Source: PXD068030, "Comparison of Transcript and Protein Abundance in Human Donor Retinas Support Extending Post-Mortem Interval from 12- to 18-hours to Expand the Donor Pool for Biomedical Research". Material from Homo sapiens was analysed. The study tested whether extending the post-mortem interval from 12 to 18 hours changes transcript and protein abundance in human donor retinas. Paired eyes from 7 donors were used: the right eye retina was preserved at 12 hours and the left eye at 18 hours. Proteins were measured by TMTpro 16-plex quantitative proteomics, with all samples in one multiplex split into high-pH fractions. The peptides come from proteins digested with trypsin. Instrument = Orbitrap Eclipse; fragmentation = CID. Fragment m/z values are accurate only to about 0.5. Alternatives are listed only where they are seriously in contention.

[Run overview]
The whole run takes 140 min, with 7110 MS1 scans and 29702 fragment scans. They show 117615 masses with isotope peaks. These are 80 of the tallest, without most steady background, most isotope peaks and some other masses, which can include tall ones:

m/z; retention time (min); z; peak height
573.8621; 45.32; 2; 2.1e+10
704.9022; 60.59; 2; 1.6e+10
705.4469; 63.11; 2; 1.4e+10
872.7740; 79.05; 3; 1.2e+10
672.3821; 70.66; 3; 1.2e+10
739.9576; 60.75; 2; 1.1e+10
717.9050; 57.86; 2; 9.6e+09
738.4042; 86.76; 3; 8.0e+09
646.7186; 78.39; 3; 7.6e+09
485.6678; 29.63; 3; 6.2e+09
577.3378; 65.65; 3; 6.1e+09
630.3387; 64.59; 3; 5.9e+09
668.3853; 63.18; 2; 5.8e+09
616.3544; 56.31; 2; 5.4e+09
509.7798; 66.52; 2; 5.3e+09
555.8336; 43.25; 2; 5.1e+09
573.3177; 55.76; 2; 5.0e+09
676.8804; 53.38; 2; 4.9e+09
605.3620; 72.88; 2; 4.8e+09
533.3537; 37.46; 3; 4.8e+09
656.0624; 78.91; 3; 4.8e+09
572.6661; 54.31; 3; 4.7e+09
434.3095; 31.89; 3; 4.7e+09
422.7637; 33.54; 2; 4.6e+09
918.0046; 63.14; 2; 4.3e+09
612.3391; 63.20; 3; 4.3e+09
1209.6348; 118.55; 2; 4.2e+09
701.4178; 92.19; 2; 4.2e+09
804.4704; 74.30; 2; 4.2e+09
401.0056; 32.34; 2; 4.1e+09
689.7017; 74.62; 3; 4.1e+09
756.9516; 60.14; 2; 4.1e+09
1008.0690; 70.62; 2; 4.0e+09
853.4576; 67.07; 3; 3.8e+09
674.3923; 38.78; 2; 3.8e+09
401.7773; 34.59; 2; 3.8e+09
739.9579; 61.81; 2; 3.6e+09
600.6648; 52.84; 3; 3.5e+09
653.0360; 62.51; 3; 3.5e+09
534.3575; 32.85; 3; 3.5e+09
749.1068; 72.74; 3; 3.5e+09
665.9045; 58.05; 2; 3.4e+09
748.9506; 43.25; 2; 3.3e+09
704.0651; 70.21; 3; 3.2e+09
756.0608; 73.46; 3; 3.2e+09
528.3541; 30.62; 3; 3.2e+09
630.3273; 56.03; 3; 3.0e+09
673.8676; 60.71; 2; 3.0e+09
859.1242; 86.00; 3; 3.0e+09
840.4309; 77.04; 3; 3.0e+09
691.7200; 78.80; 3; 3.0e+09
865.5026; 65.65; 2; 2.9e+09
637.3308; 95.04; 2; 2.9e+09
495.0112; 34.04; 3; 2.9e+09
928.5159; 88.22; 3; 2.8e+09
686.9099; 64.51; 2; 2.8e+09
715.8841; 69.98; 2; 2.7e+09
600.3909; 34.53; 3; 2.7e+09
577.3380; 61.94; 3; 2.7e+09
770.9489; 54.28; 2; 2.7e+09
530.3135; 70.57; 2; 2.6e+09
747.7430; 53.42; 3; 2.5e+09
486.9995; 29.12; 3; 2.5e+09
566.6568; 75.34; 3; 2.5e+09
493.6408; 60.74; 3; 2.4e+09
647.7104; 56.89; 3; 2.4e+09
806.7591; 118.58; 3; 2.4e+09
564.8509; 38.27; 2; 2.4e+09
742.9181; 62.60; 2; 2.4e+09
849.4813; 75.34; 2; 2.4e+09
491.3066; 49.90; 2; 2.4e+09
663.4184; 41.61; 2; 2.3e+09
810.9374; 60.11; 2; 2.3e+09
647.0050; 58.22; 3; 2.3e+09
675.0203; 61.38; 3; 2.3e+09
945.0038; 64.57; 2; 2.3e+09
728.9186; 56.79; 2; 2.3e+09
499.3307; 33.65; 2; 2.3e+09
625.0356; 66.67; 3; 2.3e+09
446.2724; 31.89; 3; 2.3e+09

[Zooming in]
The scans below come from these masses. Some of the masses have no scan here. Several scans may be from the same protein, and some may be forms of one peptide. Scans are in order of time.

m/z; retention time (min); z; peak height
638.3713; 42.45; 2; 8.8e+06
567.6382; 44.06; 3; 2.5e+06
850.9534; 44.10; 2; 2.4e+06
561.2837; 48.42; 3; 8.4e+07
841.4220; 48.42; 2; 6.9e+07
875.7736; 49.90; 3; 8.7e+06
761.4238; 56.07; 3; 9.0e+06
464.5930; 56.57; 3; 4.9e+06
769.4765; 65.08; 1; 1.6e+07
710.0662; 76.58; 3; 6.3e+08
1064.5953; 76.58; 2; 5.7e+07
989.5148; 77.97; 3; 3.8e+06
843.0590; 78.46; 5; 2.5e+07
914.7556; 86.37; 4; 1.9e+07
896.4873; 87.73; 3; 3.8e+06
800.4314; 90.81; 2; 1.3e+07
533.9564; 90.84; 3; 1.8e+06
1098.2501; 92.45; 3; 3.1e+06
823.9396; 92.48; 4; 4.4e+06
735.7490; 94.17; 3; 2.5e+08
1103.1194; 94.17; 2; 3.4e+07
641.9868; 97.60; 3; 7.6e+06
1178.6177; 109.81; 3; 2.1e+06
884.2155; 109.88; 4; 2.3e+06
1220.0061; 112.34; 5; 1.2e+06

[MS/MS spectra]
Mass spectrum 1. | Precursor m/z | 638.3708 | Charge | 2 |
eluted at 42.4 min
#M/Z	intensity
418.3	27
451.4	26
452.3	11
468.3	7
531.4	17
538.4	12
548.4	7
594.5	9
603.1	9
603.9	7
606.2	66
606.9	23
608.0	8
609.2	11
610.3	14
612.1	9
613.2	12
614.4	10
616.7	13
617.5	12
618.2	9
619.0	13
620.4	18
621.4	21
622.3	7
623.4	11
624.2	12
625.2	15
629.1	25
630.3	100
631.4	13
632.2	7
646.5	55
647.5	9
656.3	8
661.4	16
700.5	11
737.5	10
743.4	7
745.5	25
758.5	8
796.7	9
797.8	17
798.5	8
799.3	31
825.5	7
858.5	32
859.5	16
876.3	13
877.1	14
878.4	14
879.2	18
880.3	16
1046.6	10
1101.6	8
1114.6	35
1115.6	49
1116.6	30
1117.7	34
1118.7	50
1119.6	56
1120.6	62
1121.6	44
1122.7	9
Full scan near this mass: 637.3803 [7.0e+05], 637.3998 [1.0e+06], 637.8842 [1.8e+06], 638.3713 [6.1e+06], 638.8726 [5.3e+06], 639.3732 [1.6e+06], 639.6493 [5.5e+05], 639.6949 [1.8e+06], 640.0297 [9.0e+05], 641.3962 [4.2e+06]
Matched peaks: 630.3 (y5) | 858.5 (y7) | 418.3 (b1) | 646.5 (b3) | 1101.6 (b7) | 531.4 (b2 or y4) | 745.5 (b4 or y6) | 631.4 (y5 iso1) | 647.5 (b3 iso1)
Peptide call: (tmtpro)-LLDVNNQR, 99%
From: Agrin (AGRN, O00468)

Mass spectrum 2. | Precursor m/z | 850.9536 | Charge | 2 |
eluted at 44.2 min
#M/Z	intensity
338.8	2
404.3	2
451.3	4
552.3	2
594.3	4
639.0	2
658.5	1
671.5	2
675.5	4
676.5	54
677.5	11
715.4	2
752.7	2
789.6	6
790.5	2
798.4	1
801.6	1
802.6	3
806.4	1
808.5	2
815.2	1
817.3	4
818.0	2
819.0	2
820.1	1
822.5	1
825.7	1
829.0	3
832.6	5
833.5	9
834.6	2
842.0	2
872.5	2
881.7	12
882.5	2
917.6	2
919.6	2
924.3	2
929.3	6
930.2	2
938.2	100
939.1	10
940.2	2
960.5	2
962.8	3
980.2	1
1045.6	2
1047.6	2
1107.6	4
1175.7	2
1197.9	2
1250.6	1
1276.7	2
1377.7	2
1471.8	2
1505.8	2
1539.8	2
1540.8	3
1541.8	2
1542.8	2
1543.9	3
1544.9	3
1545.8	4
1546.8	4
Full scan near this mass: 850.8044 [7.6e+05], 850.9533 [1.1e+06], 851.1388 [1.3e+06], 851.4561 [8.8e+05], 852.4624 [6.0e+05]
Matched peaks: 802.6 (y4) | 1107.6 (y7) | 594.3 (b3) | 881.7 (b6-H2O) | 842.0 (precursor-H2O²⁺) | 882.5 (b6-H2O iso1)
Peptide call: (tmtpro)-SSDFGTSYTK(tmtpro), 90%
From: VPS10 domain-containing receptor SorCS2 (SORCS2, Q96PQ0)

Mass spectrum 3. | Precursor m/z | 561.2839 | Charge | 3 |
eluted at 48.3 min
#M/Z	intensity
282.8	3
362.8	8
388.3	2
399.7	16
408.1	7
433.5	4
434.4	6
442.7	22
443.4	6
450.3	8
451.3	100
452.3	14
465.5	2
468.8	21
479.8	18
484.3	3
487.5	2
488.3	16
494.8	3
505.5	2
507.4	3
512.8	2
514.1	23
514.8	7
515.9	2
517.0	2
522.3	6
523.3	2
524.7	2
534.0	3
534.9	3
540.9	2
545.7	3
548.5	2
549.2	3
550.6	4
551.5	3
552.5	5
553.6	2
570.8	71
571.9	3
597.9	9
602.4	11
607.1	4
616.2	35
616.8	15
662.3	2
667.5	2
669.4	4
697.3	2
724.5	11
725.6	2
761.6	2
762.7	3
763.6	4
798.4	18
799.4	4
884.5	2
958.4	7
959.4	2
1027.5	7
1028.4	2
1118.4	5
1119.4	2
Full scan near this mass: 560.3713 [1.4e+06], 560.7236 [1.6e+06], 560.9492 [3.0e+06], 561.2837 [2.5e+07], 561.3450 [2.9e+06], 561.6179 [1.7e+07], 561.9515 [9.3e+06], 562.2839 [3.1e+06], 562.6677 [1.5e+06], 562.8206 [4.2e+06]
Matched peaks: 451.3 (y1) | 282.8 (y2²⁺) | 724.5 (y3) | 362.8 (y3²⁺) | 884.5 (y4) | 442.7 (y4²⁺) | 507.4 (y5²⁺) | 522.3 (b2) | 669.4 (b3) | 798.4 (b4) | 399.7 (b4²⁺) | 958.4 (b5) | 479.8 (b5²⁺) | 1118.4 (b6) | 616.2 (b7²⁺) | 452.3 (y1 iso1) | 523.3 (b2 iso1) | 725.6 (y3 iso1) | 799.4 (b4 iso1) | 959.4 (b5 iso1) | 1119.4 (b6 iso1)
Peptide call: (tmtpro)-GC(cam)FEC(cam)C(cam)IK(tmtpro), 99%
From: Neuronal membrane glycoprotein M6-a (GPM6A, P51674) (or a close relative)

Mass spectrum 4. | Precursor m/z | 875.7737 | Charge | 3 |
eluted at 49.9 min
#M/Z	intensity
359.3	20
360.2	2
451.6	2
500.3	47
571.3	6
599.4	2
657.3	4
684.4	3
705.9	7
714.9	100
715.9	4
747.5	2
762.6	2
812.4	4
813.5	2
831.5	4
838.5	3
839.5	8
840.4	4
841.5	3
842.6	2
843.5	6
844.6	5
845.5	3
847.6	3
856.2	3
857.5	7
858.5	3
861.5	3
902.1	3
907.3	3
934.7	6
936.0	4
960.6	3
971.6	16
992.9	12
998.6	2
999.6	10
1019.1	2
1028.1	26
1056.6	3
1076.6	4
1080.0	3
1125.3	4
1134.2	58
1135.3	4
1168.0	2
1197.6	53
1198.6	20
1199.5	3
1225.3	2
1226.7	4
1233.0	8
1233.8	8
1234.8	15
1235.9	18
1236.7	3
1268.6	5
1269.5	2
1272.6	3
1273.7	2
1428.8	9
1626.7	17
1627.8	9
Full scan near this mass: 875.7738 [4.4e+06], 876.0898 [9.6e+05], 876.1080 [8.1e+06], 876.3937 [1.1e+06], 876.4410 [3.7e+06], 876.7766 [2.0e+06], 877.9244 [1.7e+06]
Matched peaks: 359.3 (y3) | 571.3 (y5) | 684.4 (y6) | 812.4 (y8) | 1197.6 (y11) | 1626.7 (y15) | 999.6 (b3) | 500.3 (b3²⁺) | 1056.6 (b4) | 1428.8 (b7) | 714.9 (b7²⁺) | 843.5 (b9²⁺) | 1028.1 (b13²⁺) | 1076.6 (b14²⁺) | 1134.2 (b15²⁺) | 1019.1 (b13-H2O²⁺) | 971.6 (a3 or b12²⁺) | 360.2 (y3 iso1) | 813.5 (y8 iso1) | 1198.6 (y11 iso1) | 1627.8 (y15 iso1)
Peptide call: (tmtpro)-K(tmtpro)FDGPC(cam)DPC(cam)QGALPDPSR, 99%
From: Agrin (AGRN, O00468)

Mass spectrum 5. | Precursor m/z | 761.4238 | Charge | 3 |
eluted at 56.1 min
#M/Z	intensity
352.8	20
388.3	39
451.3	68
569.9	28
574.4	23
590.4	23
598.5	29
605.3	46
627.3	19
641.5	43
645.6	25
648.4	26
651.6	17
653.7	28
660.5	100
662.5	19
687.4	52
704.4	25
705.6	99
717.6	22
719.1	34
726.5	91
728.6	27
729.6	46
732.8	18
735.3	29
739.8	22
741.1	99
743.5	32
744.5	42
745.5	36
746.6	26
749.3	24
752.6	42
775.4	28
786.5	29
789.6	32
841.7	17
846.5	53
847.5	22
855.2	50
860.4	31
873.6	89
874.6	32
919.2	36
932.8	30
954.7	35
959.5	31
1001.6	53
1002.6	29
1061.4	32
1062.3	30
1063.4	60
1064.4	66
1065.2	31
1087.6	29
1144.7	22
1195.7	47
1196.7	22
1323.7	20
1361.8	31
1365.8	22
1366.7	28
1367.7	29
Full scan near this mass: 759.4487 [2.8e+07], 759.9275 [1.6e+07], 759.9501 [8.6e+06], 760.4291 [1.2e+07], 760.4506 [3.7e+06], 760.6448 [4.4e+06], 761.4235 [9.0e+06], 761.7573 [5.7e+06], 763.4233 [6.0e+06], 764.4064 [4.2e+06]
Matched peaks: 574.4 (y5) | 687.4 (y6) | 786.5 (y7) | 873.6 (y8) | 1001.6 (y9) | 569.9 (y10²⁺) | 1195.7 (y11) | 598.5 (y11²⁺) | 1323.7 (y12) | 662.5 (y12²⁺) | 719.1 (y13²⁺) | 605.3 (b3) | 704.4 (b4) | 352.8 (b4²⁺) | 775.4 (b5) | 846.5 (b6) | 959.5 (b7) | 1087.6 (b8) | 1144.7 (b9) | 641.5 (b10²⁺) | 705.6 (b11²⁺) | 749.3 (b12²⁺) | 855.2 (b14²⁺) | 919.2 (b15²⁺) | 954.7 (b16²⁺) | 847.5 (b6 iso1) | 874.6 (y8 iso1) | 1002.6 (y9 iso1) | 1196.7 (y11 iso1)
Peptide call: (tmtpro)-GDQVAALQGHQSVIQALSR, 99%
From: Calmodulin-regulated spectrin-associated protein 1 (CAMSAP1, Q5T5Y3)

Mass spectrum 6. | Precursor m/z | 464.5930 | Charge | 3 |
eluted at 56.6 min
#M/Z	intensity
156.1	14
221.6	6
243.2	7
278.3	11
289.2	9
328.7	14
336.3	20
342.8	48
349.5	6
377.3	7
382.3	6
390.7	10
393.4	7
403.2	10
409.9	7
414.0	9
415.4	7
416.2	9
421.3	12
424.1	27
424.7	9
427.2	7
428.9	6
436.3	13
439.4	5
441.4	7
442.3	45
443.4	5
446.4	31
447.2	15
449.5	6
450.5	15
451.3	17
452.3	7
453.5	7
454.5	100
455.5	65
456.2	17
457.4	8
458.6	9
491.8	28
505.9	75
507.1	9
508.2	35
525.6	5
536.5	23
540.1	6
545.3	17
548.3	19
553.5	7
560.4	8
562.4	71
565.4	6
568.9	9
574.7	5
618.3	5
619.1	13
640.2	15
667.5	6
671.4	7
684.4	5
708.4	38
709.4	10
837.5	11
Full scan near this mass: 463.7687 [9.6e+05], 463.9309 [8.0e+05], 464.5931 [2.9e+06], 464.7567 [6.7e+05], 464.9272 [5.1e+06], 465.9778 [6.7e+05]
Matched peaks: 156.1 (y1) | 382.3 (y3) | 545.3 (y4) | 708.4 (y5) | 837.5 (y6) | 442.3 (b1) | 278.3 (b2²⁺) | 684.4 (b3) | 342.8 (b3²⁺) | 424.1 (b4²⁺) | 505.9 (b5²⁺) | 562.4 (b6²⁺) | 619.1 (b7²⁺) | 458.6 (precursor-H2O³⁺) | 443.4 (b1 iso1) | 709.4 (y5 iso1)
Peptide call: (tmtpro)-HLEYYLLH, 99%
From: Nuclear pore complex protein Nup205 (NUP205, Q92621)

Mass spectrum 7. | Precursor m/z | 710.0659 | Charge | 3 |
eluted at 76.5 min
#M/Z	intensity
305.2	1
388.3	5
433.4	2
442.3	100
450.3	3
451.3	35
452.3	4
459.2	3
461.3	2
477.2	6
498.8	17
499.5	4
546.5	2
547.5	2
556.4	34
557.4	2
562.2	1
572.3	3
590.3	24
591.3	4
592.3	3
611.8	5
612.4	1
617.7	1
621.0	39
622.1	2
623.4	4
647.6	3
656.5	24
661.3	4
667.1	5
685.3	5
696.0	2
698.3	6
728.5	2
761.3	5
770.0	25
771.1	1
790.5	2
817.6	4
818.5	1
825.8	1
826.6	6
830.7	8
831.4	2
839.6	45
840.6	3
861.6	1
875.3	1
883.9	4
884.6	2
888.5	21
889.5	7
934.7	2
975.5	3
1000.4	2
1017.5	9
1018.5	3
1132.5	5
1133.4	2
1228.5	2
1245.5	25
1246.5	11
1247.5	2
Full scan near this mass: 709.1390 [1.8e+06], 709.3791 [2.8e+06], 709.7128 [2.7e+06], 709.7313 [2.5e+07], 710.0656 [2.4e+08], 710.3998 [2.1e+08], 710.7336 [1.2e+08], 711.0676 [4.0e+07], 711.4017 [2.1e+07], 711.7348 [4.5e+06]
Matched peaks: 451.3 (y1) | 442.3 (y2²⁺) | 498.8 (y3²⁺) | 556.4 (y4²⁺) | 621.0 (y5²⁺) | 656.5 (y6²⁺) | 770.0 (y8²⁺) | 826.6 (y9²⁺) | 477.2 (b4) | 590.3 (b5) | 888.5 (b8) | 1017.5 (b9) | 1132.5 (b10) | 1245.5 (b11) | 839.6 (b12²⁺) | 647.6 (y6-H2O²⁺) | 459.2 (b4-H2O) | 572.3 (b5-H2O) | 685.3 (b6-H2O) | 830.7 (b12-H2O²⁺) | 452.3 (y1 iso1) | 591.3 (b5 iso1) | 889.5 (b8 iso1) | 1018.5 (b9 iso1) | 1133.4 (b10 iso1) | 1246.5 (b11 iso1)
Peptide call: (ac)-SMTDLLNAEDIK(tmtpro)K(tmtpro), 99%
From: Parvalbumin alpha (PVALB, P20472)

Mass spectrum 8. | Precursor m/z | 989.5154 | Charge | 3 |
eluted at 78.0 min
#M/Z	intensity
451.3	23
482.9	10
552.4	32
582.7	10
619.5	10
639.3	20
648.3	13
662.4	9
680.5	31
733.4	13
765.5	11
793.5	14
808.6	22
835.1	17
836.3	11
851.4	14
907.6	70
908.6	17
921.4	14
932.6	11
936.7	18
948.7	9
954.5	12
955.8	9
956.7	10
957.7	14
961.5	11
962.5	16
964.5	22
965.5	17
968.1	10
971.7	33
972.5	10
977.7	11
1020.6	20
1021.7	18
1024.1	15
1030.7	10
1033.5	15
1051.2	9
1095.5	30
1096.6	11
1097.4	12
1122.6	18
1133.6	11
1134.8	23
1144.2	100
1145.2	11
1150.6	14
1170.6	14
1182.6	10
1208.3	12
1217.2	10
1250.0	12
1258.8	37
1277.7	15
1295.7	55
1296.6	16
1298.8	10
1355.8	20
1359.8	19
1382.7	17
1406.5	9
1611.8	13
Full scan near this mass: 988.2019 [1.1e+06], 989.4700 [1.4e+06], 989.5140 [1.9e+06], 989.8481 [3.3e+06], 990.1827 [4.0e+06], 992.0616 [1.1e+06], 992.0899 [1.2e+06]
Matched peaks: 451.3 (y1) | 552.4 (y2) | 680.5 (y3) | 793.5 (y4) | 907.6 (y5) | 1020.6 (y6) | 1298.8 (y8) | 1355.8 (y9) | 936.7 (y14²⁺) | 851.4 (b5) | 964.5 (b6) | 1095.5 (b7) | 1182.6 (b8) | 1295.7 (b9) | 1382.7 (b10) | 1611.8 (b12) | 835.1 (b13²⁺) | 1030.7 (b16²⁺) | 1144.2 (b18²⁺) | 1208.3 (b19²⁺) | 1258.8 (b20²⁺) | 662.4 (y3-H2O) | 1277.7 (b9-H2O) | 733.4 (b11-H2O²⁺ or y10-H2O²⁺) | 908.6 (y5 iso1) | 965.5 (b6 iso1) | 1096.6 (b7 iso1) | 1296.6 (b9 iso1)
Peptide call: (tmtpro)-NSTEDIMSLSTQGDYINLQTK(tmtpro), 99%
From: Ras-related protein Rab-7L1 (RAB29, O14966)

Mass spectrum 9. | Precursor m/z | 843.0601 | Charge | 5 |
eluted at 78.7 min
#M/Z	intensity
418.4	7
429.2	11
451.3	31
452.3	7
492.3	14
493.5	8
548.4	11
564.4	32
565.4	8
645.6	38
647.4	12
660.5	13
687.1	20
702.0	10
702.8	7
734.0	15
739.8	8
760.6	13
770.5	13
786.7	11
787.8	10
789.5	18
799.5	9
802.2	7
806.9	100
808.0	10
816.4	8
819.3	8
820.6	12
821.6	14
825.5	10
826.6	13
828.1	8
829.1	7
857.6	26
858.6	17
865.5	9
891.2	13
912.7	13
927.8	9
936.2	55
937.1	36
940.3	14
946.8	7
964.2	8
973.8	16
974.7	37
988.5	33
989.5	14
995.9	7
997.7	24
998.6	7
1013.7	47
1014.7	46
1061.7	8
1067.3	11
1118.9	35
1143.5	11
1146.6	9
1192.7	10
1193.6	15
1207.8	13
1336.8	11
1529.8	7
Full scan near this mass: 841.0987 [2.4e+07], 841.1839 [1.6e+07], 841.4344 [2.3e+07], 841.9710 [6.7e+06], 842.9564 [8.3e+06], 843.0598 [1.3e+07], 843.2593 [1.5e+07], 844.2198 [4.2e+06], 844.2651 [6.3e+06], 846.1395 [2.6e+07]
Matched peaks: 451.3 (y1) | 564.4 (y2) | 760.6 (y4) | 857.6 (y5) | 702.0 (y7²⁺) | 770.5 (y8²⁺) | 865.5 (y16³⁺) | 647.4 (b3) | 988.5 (b6) | 687.1 (b9²⁺) | 940.3 (b13²⁺) | 997.7 (b14²⁺) | 1061.7 (b15²⁺) | 1143.5 (b16²⁺) | 974.7 (b21³⁺) | 1118.9 (b22³⁺) | 645.6 (y6²⁺ or y3-H2O) | 1207.8 (b17²⁺ or y15-NH3²⁺) | 452.3 (y1 iso1) | 565.4 (y2 iso1) | 858.6 (y5 iso1) | 989.5 (b6 iso1)
Peptide call: (tmtpro)-DNIPEDLRDPFYVDQYEQEHIK(tmtpro)PPVIK(tmtpro) picked at isotope +1, 95%
From: Calmodulin-regulated spectrin-associated protein 1 (CAMSAP1, Q5T5Y3)

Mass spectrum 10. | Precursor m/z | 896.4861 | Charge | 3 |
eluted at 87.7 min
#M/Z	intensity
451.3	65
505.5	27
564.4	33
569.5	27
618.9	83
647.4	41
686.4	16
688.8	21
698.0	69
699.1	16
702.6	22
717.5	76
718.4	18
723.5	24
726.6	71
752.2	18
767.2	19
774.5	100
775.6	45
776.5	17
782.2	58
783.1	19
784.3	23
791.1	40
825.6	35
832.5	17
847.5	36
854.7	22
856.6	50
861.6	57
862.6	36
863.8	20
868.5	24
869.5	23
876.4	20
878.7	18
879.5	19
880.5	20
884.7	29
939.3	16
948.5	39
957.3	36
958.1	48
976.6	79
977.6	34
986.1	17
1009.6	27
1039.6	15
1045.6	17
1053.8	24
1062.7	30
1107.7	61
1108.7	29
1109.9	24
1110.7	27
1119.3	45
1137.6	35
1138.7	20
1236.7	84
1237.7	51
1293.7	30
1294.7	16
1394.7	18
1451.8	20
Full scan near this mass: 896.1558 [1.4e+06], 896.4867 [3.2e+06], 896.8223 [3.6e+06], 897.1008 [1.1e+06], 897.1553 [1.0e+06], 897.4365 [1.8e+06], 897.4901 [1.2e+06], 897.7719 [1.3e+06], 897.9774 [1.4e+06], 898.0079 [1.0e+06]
Matched peaks: 451.3 (y1) | 564.4 (y2) | 774.5 (y4) | 861.6 (y5) | 976.6 (y6) | 1107.7 (y7) | 1451.8 (y11) | 726.6 (y11²⁺) | 986.1 (y15²⁺) | 717.5 (b4) | 880.5 (b5) | 1009.6 (b6) | 505.5 (b6²⁺) | 1137.6 (b7) | 569.5 (b7²⁺) | 1236.7 (b8) | 791.1 (b12²⁺) | 856.6 (b13²⁺) | 957.3 (b15²⁺) | 1062.7 (b17²⁺) | 1119.3 (b18²⁺) | 847.5 (b13-H2O²⁺) | 948.5 (b15-H2O²⁺) | 1053.8 (b17-H2O²⁺) | 647.4 (y9²⁺ or b9²⁺) | 688.8 (b10-H2O²⁺ or y10-H2O²⁺) | 698.0 (y10²⁺ or b10²⁺) | 1293.7 (y9 or b9) | 1394.7 (b10 or y10) | 718.4 (b4 iso1) | 775.6 (y4 iso1) | 862.6 (y5 iso1) | 977.6 (y6 iso1) | 1108.7 (y7 iso1) | 1138.7 (b7 iso1) | 1237.7 (b8 iso1)
Peptide call: (tmtpro)-AIDIYEQVGTN(deam)AMDSPLLK(tmtpro), 85%; alternatively other, 15%
From: Alpha-soluble NSF attachment protein (NAPA, P54920)

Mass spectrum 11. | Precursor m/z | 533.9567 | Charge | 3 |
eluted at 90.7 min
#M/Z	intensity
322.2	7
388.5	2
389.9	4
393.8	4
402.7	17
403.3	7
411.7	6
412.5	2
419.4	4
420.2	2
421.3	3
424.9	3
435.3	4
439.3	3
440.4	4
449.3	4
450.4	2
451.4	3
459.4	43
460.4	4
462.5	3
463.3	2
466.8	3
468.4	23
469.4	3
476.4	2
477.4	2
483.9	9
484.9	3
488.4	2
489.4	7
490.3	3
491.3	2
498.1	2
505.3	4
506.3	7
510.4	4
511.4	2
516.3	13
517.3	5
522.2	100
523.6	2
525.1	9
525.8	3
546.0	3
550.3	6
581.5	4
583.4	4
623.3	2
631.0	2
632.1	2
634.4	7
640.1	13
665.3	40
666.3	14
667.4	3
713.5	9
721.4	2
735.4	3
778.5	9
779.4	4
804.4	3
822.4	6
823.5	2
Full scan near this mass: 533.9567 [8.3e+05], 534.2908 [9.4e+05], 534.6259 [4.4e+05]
Matched peaks: 322.2 (y2) | 435.3 (y3) | 550.3 (y4) | 665.3 (y5) | 778.5 (y6) | 483.9 (y8²⁺) | 505.3 (b2) | 634.4 (b3) | 721.4 (b4) | 822.4 (b5) | 468.4 (b6²⁺) | 640.1 (b9²⁺) | 713.5 (b10²⁺) | 402.7 (b5-H2O²⁺) | 459.4 (b6-H2O²⁺) | 666.3 (y5 iso1) | 779.4 (y6 iso1) | 823.5 (b5 iso1)
Peptide call: (tmtpro)-SIESTLDDLFR, 99%
From: Agrin (AGRN, O00468)

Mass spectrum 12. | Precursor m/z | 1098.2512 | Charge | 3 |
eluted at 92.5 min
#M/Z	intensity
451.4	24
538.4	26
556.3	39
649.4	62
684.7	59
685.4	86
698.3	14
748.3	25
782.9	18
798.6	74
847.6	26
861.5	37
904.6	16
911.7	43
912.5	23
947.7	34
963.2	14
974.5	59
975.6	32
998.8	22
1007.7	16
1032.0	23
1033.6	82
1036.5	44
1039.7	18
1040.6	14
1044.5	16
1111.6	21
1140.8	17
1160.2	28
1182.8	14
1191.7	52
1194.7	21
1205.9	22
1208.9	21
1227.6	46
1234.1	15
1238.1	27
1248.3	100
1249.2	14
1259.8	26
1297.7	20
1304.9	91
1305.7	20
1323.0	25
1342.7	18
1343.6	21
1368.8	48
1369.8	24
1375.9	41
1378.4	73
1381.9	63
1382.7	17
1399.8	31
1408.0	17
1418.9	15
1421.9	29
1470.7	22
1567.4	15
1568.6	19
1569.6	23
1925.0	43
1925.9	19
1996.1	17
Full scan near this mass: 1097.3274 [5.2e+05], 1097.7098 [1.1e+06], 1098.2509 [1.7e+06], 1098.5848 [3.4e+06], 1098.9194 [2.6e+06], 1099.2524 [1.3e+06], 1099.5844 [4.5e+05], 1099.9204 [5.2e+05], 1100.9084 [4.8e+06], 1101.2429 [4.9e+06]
Matched peaks: 451.4 (y1) | 538.4 (y2) | 685.4 (y3) | 798.6 (y4) | 911.7 (y5) | 1039.7 (y6) | 1140.8 (y7) | 1227.6 (y8) | 1342.7 (y9) | 1399.8 (y10) | 1470.7 (y11) | 1925.0 (y15) | 963.2 (y15²⁺) | 1996.1 (y16) | 998.8 (y16²⁺) | 1160.2 (y18²⁺) | 1323.0 (y21²⁺) | 748.3 (b4) | 861.5 (b5) | 974.5 (b6) | 1111.6 (b7) | 556.3 (b7²⁺) | 1297.7 (b8) | 1368.8 (b9) | 684.7 (b9²⁺) | 782.9 (b11²⁺) | 847.6 (b12²⁺) | 947.7 (b14²⁺) | 1033.6 (b16²⁺) | 1191.7 (b19²⁺) | 1248.3 (b20²⁺) | 1304.9 (b21²⁺) | 1378.4 (b22²⁺) | 1421.9 (b23²⁺) | 1182.8 (b19-H2O²⁺) | 649.4 (b8²⁺ or b3) | 912.5 (y5 iso1) | 975.6 (b6 iso1) | 1040.6 (y6 iso1) | 1369.8 (b9 iso1) | 1925.9 (y15 iso1)
Peptide call: (tmtpro)-DNDVLLHWAPVEEAGDSTQILFSK(tmtpro), 99%
From: TBC1 domain family member 17 (TBC1D17, Q9HA65)

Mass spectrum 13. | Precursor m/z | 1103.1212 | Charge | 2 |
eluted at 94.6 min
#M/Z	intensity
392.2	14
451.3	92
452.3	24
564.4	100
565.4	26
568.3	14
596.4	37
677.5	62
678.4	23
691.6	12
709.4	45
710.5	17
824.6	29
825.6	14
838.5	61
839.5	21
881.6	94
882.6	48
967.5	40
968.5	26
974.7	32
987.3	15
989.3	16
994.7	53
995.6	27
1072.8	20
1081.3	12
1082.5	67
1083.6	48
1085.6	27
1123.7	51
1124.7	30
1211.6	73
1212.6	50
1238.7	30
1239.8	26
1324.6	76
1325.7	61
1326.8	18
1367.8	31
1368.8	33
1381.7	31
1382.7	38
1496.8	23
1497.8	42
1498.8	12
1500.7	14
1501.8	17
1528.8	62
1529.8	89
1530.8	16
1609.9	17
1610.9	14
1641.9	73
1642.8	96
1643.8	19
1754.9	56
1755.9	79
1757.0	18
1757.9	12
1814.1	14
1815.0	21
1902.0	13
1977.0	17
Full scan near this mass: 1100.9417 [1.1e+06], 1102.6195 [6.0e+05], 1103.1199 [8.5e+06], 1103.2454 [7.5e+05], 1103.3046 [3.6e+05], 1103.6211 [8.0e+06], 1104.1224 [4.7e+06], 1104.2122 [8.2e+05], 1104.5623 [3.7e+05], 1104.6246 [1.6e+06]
Matched peaks: 451.3 (y1) | 564.4 (y2) | 677.5 (y3) | 824.6 (y4) | 881.6 (y5) | 994.7 (y6) | 1123.7 (y7) | 1238.7 (y8) | 1367.8 (y9) | 1496.8 (y10) | 1609.9 (y11) | 1757.0 (y12) | 1814.1 (y13) | 392.2 (b1) | 596.4 (b3) | 709.4 (b4) | 838.5 (b5) | 967.5 (b6) | 1082.5 (b7) | 1211.6 (b8) | 1324.6 (b9) | 1381.7 (b10) | 1528.8 (b11) | 1641.9 (b12) | 1754.9 (b13) | 568.3 (a3) | 1500.7 (a11) | 452.3 (y1 iso1) | 565.4 (y2 iso1) | 678.4 (y3 iso1) | 710.5 (b4 iso1) | 825.6 (y4 iso1) | 839.5 (b5 iso1) | 882.6 (y5 iso1) | 968.5 (b6 iso1) | 995.6 (y6 iso1) | 1083.6 (b7 iso1) | 1124.7 (y7 iso1) | 1212.6 (b8 iso1) | 1239.8 (y8 iso1) | 1325.7 (b9 iso1) | 1610.9 (y11 iso1) | 1757.9 (y12 iso1)
Peptide call: (tmtpro)-SGFIEEDELGFILK(tmtpro), 99%
From: Parvalbumin alpha (PVALB, P20472)

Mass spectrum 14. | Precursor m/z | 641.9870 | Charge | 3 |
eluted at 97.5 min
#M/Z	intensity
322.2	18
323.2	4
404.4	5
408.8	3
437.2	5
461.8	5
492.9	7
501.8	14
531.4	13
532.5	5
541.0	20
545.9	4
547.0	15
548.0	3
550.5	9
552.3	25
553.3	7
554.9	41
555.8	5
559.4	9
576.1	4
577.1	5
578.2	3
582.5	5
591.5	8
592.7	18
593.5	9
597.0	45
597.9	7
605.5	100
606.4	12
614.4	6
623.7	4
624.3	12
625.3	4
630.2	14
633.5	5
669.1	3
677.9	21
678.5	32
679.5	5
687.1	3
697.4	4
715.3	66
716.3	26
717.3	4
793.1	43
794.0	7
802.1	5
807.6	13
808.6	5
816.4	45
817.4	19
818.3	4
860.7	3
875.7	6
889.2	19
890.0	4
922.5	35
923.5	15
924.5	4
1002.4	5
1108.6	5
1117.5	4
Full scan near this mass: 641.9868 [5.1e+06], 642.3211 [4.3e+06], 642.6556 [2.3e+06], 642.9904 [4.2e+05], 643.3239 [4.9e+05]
Matched peaks: 322.2 (y2) | 437.2 (y3) | 552.3 (y4) | 715.3 (y5) | 816.4 (y6) | 408.8 (y6²⁺) | 1002.4 (y7) | 501.8 (y7²⁺) | 1117.5 (y8) | 559.4 (y8²⁺) | 623.7 (y9²⁺) | 531.4 (b2) | 678.5 (b3) | 807.6 (b4) | 922.5 (b5) | 1108.6 (b6) | 554.9 (b6²⁺) | 605.5 (b7²⁺) | 802.1 (b10²⁺) | 550.5 (y8-H2O²⁺) | 677.9 (b8-H2O²⁺) | 793.1 (b10-H2O²⁺) | 532.5 (b2 iso1) | 553.3 (y4 iso1) | 679.5 (b3 iso1) | 716.3 (y5 iso1) | 808.6 (b4 iso1) | 817.4 (y6 iso1) | 923.5 (b5 iso1)
Peptide call: (tmtpro)-LLFEDWTYDDFR, 99%
From: Chitinase domain-containing protein 1 (CHID1, Q9BWS9)

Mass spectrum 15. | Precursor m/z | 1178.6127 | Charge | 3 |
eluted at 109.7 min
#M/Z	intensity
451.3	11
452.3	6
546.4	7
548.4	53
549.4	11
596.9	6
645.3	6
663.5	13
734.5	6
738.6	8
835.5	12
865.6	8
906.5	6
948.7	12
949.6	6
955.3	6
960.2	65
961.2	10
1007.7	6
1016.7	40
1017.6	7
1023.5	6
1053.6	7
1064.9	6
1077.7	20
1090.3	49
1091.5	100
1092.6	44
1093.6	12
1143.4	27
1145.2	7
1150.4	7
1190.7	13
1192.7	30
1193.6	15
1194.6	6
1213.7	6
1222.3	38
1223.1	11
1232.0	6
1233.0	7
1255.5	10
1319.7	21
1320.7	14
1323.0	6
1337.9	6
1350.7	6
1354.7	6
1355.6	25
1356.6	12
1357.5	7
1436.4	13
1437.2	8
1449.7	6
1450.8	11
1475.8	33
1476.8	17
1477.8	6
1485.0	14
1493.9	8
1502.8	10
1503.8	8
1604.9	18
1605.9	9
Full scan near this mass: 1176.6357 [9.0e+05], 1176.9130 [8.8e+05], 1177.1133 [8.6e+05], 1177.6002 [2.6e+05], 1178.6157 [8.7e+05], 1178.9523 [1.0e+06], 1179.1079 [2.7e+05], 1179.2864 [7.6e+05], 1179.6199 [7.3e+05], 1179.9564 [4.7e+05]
Matched peaks: 451.3 (y1) | 548.4 (y2) | 663.5 (y3) | 734.5 (y4) | 865.6 (y5) | 1091.5 (y7) | 546.4 (y7²⁺) | 1192.7 (y8) | 596.9 (y8²⁺) | 1355.6 (y9) | 1502.8 (y10) | 835.5 (b5) | 948.7 (b6) | 1077.7 (b7) | 1190.7 (b8) | 1319.7 (b9) | 1475.8 (b11) | 738.6 (b11²⁺) | 1604.9 (b12) | 960.2 (b15²⁺) | 1016.7 (b16²⁺) | 1090.3 (b17²⁺) | 1222.3 (b19²⁺) | 1436.4 (b23²⁺) | 1493.9 (b24²⁺) | 1007.7 (b16-H2O²⁺) | 1485.0 (b24-H2O²⁺) | 549.4 (y2 iso1) | 949.6 (b6 iso1) | 1092.6 (y7 iso1) | 1193.6 (y8 iso1) | 1320.7 (b9 iso1) | 1356.6 (y9 iso1) | 1476.8 (b11 iso1) | 1503.8 (y10 iso1) | 1605.9 (b12 iso1)
Peptide call: (tmtpro)-VFQGVLELEGVEGQELFYTPEMADPK(tmtpro), 99%
From: Agrin (AGRN, O00468)

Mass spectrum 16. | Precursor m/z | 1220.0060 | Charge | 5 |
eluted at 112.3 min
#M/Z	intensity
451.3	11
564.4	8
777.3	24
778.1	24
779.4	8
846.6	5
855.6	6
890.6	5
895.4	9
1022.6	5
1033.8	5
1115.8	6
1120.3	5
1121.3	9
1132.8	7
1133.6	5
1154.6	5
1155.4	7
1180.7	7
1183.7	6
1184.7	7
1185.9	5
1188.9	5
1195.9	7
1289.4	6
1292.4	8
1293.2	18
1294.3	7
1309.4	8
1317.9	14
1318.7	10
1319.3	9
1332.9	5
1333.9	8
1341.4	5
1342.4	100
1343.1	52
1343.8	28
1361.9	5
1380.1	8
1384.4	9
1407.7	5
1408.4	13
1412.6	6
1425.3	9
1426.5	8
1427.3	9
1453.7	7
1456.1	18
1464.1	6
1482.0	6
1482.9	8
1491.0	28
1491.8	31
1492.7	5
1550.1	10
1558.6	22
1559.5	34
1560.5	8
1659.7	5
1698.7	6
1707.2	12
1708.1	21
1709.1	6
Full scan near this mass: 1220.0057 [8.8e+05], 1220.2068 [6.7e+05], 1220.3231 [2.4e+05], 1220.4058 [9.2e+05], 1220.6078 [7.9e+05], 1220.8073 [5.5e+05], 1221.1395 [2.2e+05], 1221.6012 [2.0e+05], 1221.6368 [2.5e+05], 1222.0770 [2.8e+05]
Matched peaks: none made
Peptide call: no peptide assigned

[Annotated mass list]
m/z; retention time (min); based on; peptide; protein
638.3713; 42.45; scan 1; (tmtpro)-LLDVNNQR; AGRN
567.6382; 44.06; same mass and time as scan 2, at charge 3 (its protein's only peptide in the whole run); (tmtpro)-SSDFGTSYTK(tmtpro); SORCS2 (rests on one peptide)
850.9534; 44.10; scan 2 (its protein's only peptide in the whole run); (tmtpro)-SSDFGTSYTK(tmtpro); SORCS2 (rests on one peptide)
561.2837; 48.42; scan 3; (tmtpro)-GC(cam)FEC(cam)C(cam)IK(tmtpro); GPM6A (or a close relative)
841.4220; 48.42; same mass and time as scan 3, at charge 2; (tmtpro)-GC(cam)FEC(cam)C(cam)IK(tmtpro); GPM6A (or a close relative)
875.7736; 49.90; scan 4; (tmtpro)-K(tmtpro)FDGPC(cam)DPC(cam)QGALPDPSR; AGRN
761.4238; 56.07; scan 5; (tmtpro)-GDQVAALQGHQSVIQALSR; CAMSAP1
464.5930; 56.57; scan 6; (tmtpro)-HLEYYLLH; NUP205
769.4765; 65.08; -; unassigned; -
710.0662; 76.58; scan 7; (ac)-SMTDLLNAEDIK(tmtpro)K(tmtpro); PVALB
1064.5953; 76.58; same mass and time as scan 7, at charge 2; (ac)-SMTDLLNAEDIK(tmtpro)K(tmtpro); PVALB
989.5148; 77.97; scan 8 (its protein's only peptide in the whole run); (tmtpro)-NSTEDIMSLSTQGDYINLQTK(tmtpro); RAB29 (rests on one peptide)
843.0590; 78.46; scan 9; (tmtpro)-DNIPEDLRDPFYVDQYEQEHIK(tmtpro)PPVIK(tmtpro) picked at isotope +1; CAMSAP1
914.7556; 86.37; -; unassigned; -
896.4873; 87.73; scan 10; (tmtpro)-AIDIYEQVGTN(deam)AMDSPLLK(tmtpro); NAPA
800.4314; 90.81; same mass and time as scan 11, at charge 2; (tmtpro)-SIESTLDDLFR; AGRN
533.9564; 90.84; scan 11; (tmtpro)-SIESTLDDLFR; AGRN
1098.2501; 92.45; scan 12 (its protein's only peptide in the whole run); (tmtpro)-DNDVLLHWAPVEEAGDSTQILFSK(tmtpro); TBC1D17 (rests on one peptide)
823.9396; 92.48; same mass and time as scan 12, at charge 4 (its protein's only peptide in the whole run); (tmtpro)-DNDVLLHWAPVEEAGDSTQILFSK(tmtpro); TBC1D17 (rests on one peptide)
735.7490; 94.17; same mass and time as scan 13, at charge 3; (tmtpro)-SGFIEEDELGFILK(tmtpro); PVALB
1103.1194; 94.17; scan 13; (tmtpro)-SGFIEEDELGFILK(tmtpro); PVALB
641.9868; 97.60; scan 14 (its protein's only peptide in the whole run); (tmtpro)-LLFEDWTYDDFR; CHID1 (rests on one peptide)
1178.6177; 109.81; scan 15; (tmtpro)-VFQGVLELEGVEGQELFYTPEMADPK(tmtpro); AGRN
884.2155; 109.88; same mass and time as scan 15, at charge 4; (tmtpro)-VFQGVLELEGVEGQELFYTPEMADPK(tmtpro); AGRN
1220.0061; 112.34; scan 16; unassigned; -

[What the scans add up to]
- Scans 1, 4, 11 and 15: 4 peptides of Agrin (AGRN, O00468). These scans cover residues 312-329, 1133-1158, 1168-1178 and 1522-1529 of its 2068 residues.
- Scans 5 and 9: 2 peptides of Calmodulin-regulated spectrin-associated protein 1 (CAMSAP1, Q5T5Y3). These scans cover residues 54-80 and 98-116 of its 1602 residues.
- Scans 7 and 13: 2 peptides of Parvalbumin alpha (PVALB, P20472). These scans cover residues 2-14 and 56-69 of its 110 residues.